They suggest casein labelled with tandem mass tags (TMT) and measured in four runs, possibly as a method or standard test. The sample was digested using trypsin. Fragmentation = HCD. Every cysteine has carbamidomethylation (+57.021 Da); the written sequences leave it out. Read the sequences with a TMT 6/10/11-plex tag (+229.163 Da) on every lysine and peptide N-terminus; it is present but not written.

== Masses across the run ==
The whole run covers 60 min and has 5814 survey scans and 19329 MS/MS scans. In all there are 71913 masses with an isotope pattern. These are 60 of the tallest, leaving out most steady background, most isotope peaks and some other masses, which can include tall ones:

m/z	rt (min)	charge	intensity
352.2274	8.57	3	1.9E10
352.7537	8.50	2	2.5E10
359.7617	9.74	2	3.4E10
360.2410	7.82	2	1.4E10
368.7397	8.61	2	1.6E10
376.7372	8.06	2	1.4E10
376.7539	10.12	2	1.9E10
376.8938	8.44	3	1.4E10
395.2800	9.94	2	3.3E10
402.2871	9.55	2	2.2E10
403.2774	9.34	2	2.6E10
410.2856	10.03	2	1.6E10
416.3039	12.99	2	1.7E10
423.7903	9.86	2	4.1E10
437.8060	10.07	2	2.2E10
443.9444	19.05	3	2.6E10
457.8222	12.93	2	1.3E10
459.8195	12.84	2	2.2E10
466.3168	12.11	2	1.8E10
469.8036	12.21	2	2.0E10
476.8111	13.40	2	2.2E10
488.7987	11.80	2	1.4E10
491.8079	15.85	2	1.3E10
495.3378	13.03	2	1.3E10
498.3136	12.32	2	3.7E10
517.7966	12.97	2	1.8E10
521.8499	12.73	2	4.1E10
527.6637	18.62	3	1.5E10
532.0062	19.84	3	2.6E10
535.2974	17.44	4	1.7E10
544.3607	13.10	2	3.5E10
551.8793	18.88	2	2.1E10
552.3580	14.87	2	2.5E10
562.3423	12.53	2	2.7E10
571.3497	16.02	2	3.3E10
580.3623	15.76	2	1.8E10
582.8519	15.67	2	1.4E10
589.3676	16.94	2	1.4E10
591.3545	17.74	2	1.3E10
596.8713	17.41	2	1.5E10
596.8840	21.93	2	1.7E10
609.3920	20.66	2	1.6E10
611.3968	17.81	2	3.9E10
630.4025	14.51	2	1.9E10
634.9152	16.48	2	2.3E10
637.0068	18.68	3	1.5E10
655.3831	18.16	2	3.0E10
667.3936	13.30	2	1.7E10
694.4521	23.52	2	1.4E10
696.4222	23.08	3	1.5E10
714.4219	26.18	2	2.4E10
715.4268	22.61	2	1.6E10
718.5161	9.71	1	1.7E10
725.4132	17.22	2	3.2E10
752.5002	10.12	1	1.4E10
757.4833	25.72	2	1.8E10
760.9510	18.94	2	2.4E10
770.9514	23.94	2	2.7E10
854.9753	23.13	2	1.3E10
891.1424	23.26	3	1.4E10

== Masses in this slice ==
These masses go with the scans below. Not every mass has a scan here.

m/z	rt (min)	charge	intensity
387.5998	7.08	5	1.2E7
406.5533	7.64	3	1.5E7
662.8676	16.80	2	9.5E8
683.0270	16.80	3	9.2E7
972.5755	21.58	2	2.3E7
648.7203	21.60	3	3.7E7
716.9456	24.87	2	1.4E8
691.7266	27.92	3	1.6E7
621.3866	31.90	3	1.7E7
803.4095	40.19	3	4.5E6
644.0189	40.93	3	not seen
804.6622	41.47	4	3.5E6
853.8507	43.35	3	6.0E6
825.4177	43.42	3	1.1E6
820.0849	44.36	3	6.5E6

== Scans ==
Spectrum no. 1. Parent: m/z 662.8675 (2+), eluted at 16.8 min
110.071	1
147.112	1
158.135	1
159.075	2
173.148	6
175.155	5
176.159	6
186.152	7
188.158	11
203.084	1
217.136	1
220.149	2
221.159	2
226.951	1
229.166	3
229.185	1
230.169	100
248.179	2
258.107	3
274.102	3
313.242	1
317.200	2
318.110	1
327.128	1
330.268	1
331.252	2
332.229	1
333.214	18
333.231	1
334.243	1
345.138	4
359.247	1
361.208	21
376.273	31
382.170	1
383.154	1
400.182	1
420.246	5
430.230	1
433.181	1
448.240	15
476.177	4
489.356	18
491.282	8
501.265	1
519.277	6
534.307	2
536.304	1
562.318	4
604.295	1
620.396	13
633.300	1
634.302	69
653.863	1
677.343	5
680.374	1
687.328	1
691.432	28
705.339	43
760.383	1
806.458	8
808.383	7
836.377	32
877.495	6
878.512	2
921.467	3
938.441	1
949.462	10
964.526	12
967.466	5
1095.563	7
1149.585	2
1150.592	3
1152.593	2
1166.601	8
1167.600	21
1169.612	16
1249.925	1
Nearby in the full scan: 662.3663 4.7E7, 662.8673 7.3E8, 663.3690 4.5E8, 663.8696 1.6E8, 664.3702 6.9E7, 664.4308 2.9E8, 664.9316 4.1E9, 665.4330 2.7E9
Proposed sequence: MSADAMLK
Reliability: 0.99
Peak identities: 159.075: int SA, 203.084: int AM, 230.169: cleaved tag, 258.107: int ADA, 274.102: int SAD, 318.110: int DAM, 333.214: a1, 345.138: int SADA, 359.247: y1-NH3, 361.208: b1, 376.273: y1, 420.246: a2, 430.230: b2-H2O, 448.240: b2, 489.356: y2, 491.282: a3, 501.265: b3-H2O, 519.277: b3, 620.396: y3, 634.302: b4, 653.863: parent-H2O++, 677.343: a5, 687.328: b5-H2O, 691.432: y4, 705.339: b5, 806.458: y5, 808.383: a6, 836.377: b6, 877.495: y6, 921.467: a7, 949.462: b7, 964.526: y7

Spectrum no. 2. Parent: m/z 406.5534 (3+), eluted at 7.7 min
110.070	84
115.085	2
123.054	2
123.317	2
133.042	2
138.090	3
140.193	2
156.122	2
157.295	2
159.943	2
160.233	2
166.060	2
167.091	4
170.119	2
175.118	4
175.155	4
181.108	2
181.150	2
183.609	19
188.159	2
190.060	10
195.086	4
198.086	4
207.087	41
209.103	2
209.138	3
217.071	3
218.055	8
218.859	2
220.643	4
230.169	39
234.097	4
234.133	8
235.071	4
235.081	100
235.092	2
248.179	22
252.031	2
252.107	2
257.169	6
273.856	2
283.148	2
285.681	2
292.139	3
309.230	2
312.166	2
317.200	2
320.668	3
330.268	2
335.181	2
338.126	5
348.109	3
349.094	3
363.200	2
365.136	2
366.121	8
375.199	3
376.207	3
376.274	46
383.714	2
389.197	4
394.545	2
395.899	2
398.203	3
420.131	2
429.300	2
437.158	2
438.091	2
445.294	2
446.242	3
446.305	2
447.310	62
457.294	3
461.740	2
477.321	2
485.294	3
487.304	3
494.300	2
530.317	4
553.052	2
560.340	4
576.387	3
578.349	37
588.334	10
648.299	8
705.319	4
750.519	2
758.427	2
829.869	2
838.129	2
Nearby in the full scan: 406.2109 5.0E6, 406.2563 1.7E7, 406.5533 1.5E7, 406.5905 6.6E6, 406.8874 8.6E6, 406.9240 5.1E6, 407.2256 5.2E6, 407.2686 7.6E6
Proposed sequence: SESDGHK
Reliability: 0.95
Peak identities: 110.070: immonium H, 230.169: cleaved tag, 257.169: y2++, 285.681: y3++, 317.200: b1, 376.274: y1, 446.242: b2, 648.299: b4, 705.319: b5

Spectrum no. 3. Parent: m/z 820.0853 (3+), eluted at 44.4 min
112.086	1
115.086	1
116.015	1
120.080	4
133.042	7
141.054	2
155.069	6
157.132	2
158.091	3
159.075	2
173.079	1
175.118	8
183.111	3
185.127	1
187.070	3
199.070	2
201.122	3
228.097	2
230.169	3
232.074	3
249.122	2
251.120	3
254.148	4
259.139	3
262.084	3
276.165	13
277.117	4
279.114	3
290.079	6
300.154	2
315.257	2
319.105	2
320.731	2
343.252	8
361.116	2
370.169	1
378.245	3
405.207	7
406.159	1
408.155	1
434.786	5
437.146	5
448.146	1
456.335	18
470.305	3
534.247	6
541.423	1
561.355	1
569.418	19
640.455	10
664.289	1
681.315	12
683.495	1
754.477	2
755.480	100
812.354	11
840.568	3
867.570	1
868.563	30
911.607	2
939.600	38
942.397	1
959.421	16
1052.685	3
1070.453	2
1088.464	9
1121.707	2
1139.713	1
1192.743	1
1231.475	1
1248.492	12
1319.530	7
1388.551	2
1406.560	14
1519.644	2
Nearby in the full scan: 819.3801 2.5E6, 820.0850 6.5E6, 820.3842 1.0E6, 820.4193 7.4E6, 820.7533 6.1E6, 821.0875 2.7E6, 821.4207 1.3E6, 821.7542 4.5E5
Proposed sequence: LLIADLAISACEFMFEETR
Reliability: 0.99
Peak identities: 112.086: immonium R-NH3, 120.080: immonium F, 133.042: immonium C(cam), 157.132: int IA-CO, 158.091: y1-NH3, 159.075: int SA, 175.118: y1, 183.111: int IS-H2O, 185.127: int IA, 187.070: int AD, 201.122: int IS, 230.169: cleaved tag, 232.074: int AC, 249.122: int EF-CO, 251.120: int FM-CO, 259.139: y2-NH3, 262.084: int CE-CO, 276.165: y2, 277.117: int EF, 279.114: int FM, 290.079: int CE, 300.154: int IAD, 315.257: a1, 319.105: int SAC, 343.252: b1, 361.116: int ACE, 405.207: y3, 406.159: int FEE, 408.155: int EFM, 437.146: int CEF, 448.146: int SACE, 456.335: b2, 534.247: y4, 541.423: a3, 569.418: b3, 640.455: b4, 664.289: y5-NH3, 681.315: y5, 755.480: b5, 812.354: y6, 840.568: a6, 868.563: b6, 911.607: a7, 939.600: b7, 942.397: y7-NH3, 959.421: y7, 1052.685: b8, 1070.453: y8-H2O, 1088.464: y8, 1121.707: b9-H2O, 1139.713: b9, 1192.743: b10-H2O, 1231.475: y9-NH3, 1248.492: y9, 1319.530: y10, 1388.551: y11-H2O, 1406.560: y11, 1519.644: y12

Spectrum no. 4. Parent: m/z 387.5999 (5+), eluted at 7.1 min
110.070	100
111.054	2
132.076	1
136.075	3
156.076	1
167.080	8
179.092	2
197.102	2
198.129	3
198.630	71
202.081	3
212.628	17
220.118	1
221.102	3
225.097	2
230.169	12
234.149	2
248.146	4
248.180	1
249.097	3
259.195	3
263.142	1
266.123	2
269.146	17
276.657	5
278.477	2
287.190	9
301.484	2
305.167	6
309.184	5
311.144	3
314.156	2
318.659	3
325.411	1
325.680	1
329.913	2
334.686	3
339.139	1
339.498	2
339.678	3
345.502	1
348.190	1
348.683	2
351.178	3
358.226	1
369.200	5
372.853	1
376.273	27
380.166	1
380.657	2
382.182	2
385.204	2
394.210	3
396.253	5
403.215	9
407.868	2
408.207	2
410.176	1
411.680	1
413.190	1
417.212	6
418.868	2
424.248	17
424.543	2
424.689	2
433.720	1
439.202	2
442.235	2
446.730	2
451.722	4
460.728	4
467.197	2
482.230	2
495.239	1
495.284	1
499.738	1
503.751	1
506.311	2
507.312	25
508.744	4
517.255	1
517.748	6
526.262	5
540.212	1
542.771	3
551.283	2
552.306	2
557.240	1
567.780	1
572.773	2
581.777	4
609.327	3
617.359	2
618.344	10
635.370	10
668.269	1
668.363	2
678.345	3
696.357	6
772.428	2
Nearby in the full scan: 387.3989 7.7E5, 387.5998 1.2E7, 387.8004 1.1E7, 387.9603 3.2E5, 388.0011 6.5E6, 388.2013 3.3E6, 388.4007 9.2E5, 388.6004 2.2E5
Proposed sequence: GHAGGSHSNQHQMK
Reliability: 0.99
Peak identities: 110.070: immonium H, 197.102: int SH-CO, 202.081: int SN, 212.628: b2++, 225.097: int SH, 230.169: cleaved tag, 248.146: b3++, 259.195: a1, 266.123: int QH, 276.657: b4++, 278.477: b7+++, 287.190: b1, 305.167: b5++, 339.139: int HSN, 339.678: b6-H2O++, 345.502: b9+++, 348.683: b6++, 376.273: y1, 380.166: int NQH, 396.253: a2, 408.207: b7-H2O++, 417.212: b7++, 424.248: b2, 442.235: y5-NH3++, 451.722: b8-H2O++, 460.728: b8++, 467.197: int HSNQ, 495.284: b3, 507.312: y2, 508.744: b9-H2O++, 517.748: b9++, 542.771: y7-NH3++, 551.283: y7++, 552.306: b4, 572.773: b10-H2O++, 581.777: b10++, 609.327: b5, 617.359: y3-H2O, 618.344: y3-NH3, 635.370: y3, 668.363: a6, 678.345: b6-H2O, 696.357: b6, 772.428: y4

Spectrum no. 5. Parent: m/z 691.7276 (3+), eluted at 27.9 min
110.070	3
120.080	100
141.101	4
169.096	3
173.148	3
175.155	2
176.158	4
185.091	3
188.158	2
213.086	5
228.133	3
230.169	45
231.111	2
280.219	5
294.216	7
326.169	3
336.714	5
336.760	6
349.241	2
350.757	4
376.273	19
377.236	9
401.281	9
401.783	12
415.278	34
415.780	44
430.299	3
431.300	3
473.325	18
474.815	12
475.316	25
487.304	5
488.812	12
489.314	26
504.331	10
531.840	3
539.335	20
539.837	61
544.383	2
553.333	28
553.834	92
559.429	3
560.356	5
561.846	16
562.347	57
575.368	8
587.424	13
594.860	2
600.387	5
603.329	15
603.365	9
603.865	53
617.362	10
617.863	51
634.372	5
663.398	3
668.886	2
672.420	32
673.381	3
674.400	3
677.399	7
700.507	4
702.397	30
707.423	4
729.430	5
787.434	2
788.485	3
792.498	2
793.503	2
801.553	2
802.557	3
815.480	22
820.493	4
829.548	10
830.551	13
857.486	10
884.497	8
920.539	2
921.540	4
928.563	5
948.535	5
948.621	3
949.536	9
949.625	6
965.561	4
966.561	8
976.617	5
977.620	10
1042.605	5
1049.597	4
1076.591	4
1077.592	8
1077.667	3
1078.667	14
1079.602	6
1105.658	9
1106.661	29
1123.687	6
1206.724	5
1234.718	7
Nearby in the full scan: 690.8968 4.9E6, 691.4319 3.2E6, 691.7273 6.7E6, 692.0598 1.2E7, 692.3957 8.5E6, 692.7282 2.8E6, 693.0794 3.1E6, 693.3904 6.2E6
Proposed sequence: FPEVIINFPDPAQK
Reliability: 0.99
Peak identities: 120.080: immonium F, 230.169: cleaved tag, 326.169: int PEV, 336.714: y4++, 349.241: a1, 376.273: y1, 377.236: b1, 487.304: y2-NH3, 504.331: y2, 575.368: y3, 603.329: b3, 672.420: y4, 674.400: a4, 702.397: b4, 815.480: b5, 884.497: y6, 928.563: b6, 1042.605: b7

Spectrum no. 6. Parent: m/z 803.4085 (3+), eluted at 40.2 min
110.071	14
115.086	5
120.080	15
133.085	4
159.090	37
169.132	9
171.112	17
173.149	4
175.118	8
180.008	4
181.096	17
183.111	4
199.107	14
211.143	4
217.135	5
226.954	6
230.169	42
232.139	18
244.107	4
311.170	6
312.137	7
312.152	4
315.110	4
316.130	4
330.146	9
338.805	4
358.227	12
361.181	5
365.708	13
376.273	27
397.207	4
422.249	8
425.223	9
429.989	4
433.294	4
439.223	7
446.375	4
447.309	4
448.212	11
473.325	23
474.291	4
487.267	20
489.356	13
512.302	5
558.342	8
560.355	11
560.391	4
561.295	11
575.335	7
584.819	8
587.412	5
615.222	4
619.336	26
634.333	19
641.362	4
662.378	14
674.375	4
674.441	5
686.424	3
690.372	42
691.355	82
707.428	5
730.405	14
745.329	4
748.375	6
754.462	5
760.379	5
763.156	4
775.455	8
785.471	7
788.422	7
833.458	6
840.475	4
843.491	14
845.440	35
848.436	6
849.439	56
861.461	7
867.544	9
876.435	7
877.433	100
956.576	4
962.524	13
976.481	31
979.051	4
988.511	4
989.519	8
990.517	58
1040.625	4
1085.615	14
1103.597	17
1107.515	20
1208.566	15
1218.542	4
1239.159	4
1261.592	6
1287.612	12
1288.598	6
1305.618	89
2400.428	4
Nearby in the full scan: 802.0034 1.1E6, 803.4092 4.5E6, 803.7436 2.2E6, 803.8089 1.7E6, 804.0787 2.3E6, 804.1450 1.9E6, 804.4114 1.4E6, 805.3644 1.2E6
Proposed sequence: QEFGWIIPTMMGNLLSEGR
Reliability: 0.99
Peak identities: 120.080: immonium F, 159.090: immonium W, 171.112: int PT-CO, 175.118: y1, 181.096: y3++, 199.107: int PT, 211.143: int IP, 230.169: cleaved tag, 232.139: y2, 244.107: int GW, 312.137: int PTM-H2O, 330.146: int PTM, 358.227: b1, 361.181: y3, 448.212: y4, 487.267: b2, 561.295: y5, 634.333: b3, 674.375: y6, 691.355: b4, 788.422: y7, 845.440: y8, 849.439: a5, 877.433: b5, 962.524: a6, 976.481: y9, 990.517: b6, 1103.597: b7, 1107.515: y10, 1208.566: y11, 1287.612: y12-H2O, 1288.598: y12-NH3, 1305.618: y12

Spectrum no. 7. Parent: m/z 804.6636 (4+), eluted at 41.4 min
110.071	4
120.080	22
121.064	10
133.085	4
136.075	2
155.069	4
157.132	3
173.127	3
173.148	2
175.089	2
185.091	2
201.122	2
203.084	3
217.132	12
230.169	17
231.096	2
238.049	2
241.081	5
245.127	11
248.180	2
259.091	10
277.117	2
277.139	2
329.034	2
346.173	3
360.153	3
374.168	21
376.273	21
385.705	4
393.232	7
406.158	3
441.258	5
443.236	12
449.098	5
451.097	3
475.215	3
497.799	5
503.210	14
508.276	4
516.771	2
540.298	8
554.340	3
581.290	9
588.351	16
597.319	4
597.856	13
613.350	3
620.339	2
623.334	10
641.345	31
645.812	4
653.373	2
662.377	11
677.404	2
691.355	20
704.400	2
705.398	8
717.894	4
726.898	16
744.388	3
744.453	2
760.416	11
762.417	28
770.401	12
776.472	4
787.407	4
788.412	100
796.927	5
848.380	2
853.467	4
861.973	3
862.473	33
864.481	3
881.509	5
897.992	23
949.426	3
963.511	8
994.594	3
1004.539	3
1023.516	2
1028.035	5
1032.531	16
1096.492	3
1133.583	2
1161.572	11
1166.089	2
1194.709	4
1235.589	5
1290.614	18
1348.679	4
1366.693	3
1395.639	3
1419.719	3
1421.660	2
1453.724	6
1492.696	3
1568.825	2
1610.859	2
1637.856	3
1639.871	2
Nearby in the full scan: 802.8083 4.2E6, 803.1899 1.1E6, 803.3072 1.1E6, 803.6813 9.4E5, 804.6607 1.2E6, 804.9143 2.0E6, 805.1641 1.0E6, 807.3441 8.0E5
Proposed sequence: YFTFPFEEMALSAEESLLHRPDK
Reliability: 0.99
Peak identities: 110.071: immonium H, 120.080: immonium F, 136.075: immonium Y, 173.127: int LS-CO, 175.089: int MA-CO, 201.122: int LS, 203.084: int MA, 217.132: int FP-CO, 230.169: cleaved tag, 231.096: int EE-CO, 241.081: int EE-H2O, 245.127: int FP, 259.091: int EE, 277.117: int FE, 346.173: int TFP, 374.168: int PFE, 376.273: y1, 393.232: b1, 406.158: int FEE, 441.258: y5++, 497.799: y6++, 503.210: int PFEE, 540.298: b2, 554.340: y7++, 588.351: y3, 597.856: y8++, 613.350: a3, 623.334: b3-H2O, 641.345: b3, 653.373: y9-H2O++, 662.377: y9++, 717.894: y10-H2O++, 726.898: y10++, 744.453: y4, 760.416: a4, 762.417: y11++, 770.401: b4-H2O, 788.412: b4, 796.927: y12-H2O++, 853.467: y13-H2O++, 862.473: y13++, 864.481: y5-NH3, 881.509: y5, 897.992: y14++, 963.511: y15++, 994.594: y6, 1004.539: a6, 1028.035: y16++, 1032.531: b6, 1133.583: a7, 1161.572: b7, 1166.089: y18++, 1194.709: y8, 1290.614: b8, 1421.660: b9, 1492.696: b10, 1610.859: y12

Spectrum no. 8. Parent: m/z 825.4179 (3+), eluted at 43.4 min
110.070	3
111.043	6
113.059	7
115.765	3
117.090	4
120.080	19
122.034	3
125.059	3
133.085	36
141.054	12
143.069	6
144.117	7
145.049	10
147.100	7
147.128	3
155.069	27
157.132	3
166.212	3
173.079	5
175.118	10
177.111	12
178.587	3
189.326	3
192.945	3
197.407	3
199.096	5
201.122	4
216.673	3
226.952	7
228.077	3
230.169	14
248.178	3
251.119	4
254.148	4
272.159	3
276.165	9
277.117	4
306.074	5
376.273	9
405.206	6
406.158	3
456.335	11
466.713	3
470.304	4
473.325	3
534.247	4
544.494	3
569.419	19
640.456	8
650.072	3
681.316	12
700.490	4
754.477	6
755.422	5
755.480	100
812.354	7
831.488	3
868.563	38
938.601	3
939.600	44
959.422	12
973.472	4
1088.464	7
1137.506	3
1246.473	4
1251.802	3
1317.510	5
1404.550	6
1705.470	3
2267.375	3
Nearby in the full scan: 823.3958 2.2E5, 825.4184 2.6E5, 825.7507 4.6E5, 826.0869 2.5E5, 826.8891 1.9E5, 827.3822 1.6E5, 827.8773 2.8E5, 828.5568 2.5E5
Against scan 3, the neutral mass is about 16.00 Da heavier. Recurring here: scan 3's b5, b6, b7, y1, y2, y3, y4 and y5.
Proposed sequence: LLIADLAISACEFM(ox)FEETR
Reliability: 0.99
Peak identities: 120.080: immonium F, 175.118: y1, 201.122: int IS, 230.169: cleaved tag, 254.148: int AIS-H2O, 272.159: int AIS, 276.165: y2, 277.117: int EF, 405.206: y3, 406.158: int FEE, 456.335: b2, 534.247: y4, 569.419: b3, 640.456: b4, 681.316: y5, 755.480: b5, 868.563: b6, 939.600: b7, 1246.473: y9-H2O, 1317.510: y10-H2O, 1404.550: y11-H2O

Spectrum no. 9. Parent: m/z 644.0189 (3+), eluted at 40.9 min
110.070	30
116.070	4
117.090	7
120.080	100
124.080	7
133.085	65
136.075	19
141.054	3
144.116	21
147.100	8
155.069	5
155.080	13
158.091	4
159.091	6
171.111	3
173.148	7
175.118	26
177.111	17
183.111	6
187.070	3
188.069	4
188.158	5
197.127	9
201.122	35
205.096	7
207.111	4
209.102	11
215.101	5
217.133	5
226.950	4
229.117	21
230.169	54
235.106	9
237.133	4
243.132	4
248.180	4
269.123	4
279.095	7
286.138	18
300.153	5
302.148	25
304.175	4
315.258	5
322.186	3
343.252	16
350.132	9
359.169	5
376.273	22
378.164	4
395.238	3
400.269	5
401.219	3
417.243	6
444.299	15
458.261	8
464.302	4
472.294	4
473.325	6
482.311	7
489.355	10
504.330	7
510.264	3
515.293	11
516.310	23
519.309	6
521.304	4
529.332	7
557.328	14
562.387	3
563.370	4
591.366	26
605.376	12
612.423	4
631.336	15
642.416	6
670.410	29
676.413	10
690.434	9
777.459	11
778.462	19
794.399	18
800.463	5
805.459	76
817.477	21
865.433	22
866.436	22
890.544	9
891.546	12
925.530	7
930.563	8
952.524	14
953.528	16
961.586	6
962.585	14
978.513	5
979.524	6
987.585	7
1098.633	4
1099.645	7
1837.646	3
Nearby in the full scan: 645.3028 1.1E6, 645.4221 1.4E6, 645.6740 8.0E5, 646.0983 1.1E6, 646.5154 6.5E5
Proposed sequence: ITFVDFIAYDVLER
Reliability: 0.99
Peak identities: 120.080: immonium F, 136.075: immonium Y, 158.091: y1-NH3, 175.118: y1, 230.169: cleaved tag, 315.258: a1, 343.252: b1, 350.132: int AYD, 378.164: int YDV, 417.243: y3, 444.299: b2, 516.310: y4, 563.370: a3, 591.366: b3, 631.336: y5, 690.434: b4, 794.399: y6, 805.459: b5, 865.433: y7, 866.436: y7 M+1, 952.524: b6, 953.528: b6 M+1, 978.513: y8

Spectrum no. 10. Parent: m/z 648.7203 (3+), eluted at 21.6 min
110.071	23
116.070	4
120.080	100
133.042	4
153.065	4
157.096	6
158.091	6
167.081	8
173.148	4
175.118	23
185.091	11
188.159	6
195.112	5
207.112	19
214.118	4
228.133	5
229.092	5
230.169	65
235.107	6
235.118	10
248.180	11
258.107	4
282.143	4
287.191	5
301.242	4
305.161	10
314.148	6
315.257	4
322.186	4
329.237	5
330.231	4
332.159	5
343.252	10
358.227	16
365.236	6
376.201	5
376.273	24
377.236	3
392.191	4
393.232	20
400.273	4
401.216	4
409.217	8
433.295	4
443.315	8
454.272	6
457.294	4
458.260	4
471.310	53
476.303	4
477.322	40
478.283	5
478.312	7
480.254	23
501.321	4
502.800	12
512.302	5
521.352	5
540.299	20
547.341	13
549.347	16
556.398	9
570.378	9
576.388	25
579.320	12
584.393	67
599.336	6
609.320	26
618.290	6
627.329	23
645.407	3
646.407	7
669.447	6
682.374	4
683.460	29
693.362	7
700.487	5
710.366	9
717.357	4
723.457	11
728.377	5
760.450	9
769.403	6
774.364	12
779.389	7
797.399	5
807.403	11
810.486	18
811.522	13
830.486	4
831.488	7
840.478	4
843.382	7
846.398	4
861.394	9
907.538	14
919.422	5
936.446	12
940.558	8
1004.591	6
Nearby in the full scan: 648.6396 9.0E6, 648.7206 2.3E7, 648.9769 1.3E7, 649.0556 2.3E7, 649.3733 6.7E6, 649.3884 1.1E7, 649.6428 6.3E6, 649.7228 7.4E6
Proposed sequence: GALIVQEPPSFVTK
Reliability: 0.99
Peak identities: 120.080: immonium F, 230.169: cleaved tag, 282.143: int PPS, 287.191: b1, 314.148: int PSF-H2O, 330.231: a2, 332.159: int PSF, 358.227: b2, 376.273: y1, 443.315: a3, 454.272: y6++, 471.310: b3, 477.322: y2, 502.800: y7++, 556.398: a4, 576.388: y3, 584.393: b4, 683.460: b5, 723.457: y4, 810.486: y5, 811.522: b6, 907.538: y6, 940.558: b7, 1004.591: y7

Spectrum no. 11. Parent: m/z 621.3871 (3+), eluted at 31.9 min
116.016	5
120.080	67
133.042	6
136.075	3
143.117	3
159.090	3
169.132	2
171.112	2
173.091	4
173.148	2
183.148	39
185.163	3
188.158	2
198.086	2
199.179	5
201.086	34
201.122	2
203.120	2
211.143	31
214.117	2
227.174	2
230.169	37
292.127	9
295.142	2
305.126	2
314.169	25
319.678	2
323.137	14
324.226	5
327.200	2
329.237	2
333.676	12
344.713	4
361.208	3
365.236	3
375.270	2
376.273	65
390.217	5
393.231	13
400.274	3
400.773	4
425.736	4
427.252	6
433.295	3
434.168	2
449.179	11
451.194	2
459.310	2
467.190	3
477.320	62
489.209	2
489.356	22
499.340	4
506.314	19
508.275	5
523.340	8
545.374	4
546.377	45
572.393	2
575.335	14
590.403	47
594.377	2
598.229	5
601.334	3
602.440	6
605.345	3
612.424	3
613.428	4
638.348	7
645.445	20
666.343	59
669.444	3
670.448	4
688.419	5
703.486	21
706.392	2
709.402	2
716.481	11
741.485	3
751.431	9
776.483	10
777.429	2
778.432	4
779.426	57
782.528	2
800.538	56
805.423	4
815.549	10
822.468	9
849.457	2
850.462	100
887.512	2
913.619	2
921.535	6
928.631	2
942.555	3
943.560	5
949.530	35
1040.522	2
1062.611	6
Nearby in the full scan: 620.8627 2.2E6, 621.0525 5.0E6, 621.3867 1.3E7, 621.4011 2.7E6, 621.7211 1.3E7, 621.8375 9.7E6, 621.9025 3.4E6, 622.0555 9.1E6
Proposed sequence: YLCLAVLPLITK
Reliability: 0.99
Peak identities: 133.042: immonium C(cam), 136.075: immonium Y, 143.117: int AV-CO, 171.112: int AV, 183.148: int LP-CO, 199.179: int LI-CO, 211.143: int LP, 227.174: int LI, 230.169: cleaved tag, 324.226: int LPL, 365.236: a1, 376.273: y1, 393.231: b1, 400.773: y5++, 459.310: y2-H2O, 477.320: y2, 506.314: b2, 572.393: y3-H2O, 590.403: y3, 638.348: a3, 666.343: b3, 703.486: y4, 751.431: a4, 779.426: b4, 782.528: y5-H2O, 800.538: y5, 822.468: a5, 850.462: b5, 913.619: y6, 921.535: a6, 949.530: b6, 1062.611: b7

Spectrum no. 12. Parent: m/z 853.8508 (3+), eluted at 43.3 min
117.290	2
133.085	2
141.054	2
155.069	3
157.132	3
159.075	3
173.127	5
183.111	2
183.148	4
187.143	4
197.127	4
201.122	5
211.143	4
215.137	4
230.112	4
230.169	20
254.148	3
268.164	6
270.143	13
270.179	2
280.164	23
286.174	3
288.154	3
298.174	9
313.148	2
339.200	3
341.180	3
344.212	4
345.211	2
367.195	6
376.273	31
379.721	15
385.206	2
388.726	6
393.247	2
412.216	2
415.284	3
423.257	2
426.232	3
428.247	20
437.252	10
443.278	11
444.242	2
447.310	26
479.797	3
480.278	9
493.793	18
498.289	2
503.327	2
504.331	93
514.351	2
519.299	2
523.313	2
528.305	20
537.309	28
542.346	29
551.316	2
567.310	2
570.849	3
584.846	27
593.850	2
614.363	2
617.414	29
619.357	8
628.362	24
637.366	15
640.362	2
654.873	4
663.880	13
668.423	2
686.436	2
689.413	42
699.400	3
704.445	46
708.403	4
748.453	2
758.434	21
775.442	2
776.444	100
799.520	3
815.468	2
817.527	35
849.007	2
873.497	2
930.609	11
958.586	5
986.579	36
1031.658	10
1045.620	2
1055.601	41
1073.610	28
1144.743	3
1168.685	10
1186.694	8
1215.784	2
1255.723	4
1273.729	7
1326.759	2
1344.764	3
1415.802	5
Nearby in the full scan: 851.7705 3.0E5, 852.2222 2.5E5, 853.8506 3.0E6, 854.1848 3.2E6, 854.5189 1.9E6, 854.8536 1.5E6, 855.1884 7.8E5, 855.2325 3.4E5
Proposed sequence: NVVFSPLSISAALTILSLGAK
Reliability: 0.99
Peak identities: 159.075: int SA, 173.127: int LS-CO, 183.111: int LS-H2O, 183.148: int PL-CO, 187.143: int LT-CO, 197.127: int LT-H2O, 201.122: int LS, 211.143: int PL, 215.137: int LT, 230.112: int SAA, 230.169: cleaved tag, 268.164: int ALT-H2O, 270.143: int SIS-H2O, 280.164: int SPL-H2O, 286.174: int ALT, 288.154: int SIS, 298.174: int SPL, 344.212: b1, 376.273: y1, 385.206: int SPLS, 415.284: a2, 443.278: b2, 447.310: y2, 498.289: int PLSIS, 504.331: y3, 514.351: a3, 542.346: b3, 617.414: y4, 686.436: y5-H2O, 689.413: b4, 704.445: y5, 748.453: a5, 758.434: b5-H2O, 776.444: b5, 799.520: y6-H2O, 817.527: y6, 873.497: b6, 930.609: y7, 958.586: a7, 986.579: b7, 1031.658: y8, 1045.620: a8, 1055.601: b8-H2O, 1073.610: b8, 1144.743: y9, 1168.685: b9-H2O, 1186.694: b9, 1215.784: y10, 1255.723: b10-H2O, 1273.729: b10, 1326.759: b11-H2O, 1344.764: b11, 1415.802: b12

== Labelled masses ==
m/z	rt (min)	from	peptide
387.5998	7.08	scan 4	GHAGGSHSNQHQMK
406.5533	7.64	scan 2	SESDGHK
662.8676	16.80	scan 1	MSADAMLK
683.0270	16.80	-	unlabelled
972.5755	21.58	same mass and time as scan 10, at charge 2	GALIVQEPPSFVTK
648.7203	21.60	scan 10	GALIVQEPPSFVTK
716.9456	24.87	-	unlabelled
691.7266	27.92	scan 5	FPEVIINFPDPAQK
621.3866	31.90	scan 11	YLCLAVLPLITK
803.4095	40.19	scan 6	QEFGWIIPTMMGNLLSEGR
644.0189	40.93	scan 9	ITFVDFIAYDVLER
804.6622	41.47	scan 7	YFTFPFEEMALSAEESLLHRPDK
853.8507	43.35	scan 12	NVVFSPLSISAALTILSLGAK
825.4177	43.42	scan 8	LLIADLAISACEFM(ox)FEETR
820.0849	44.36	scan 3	LLIADLAISACEFMFEETR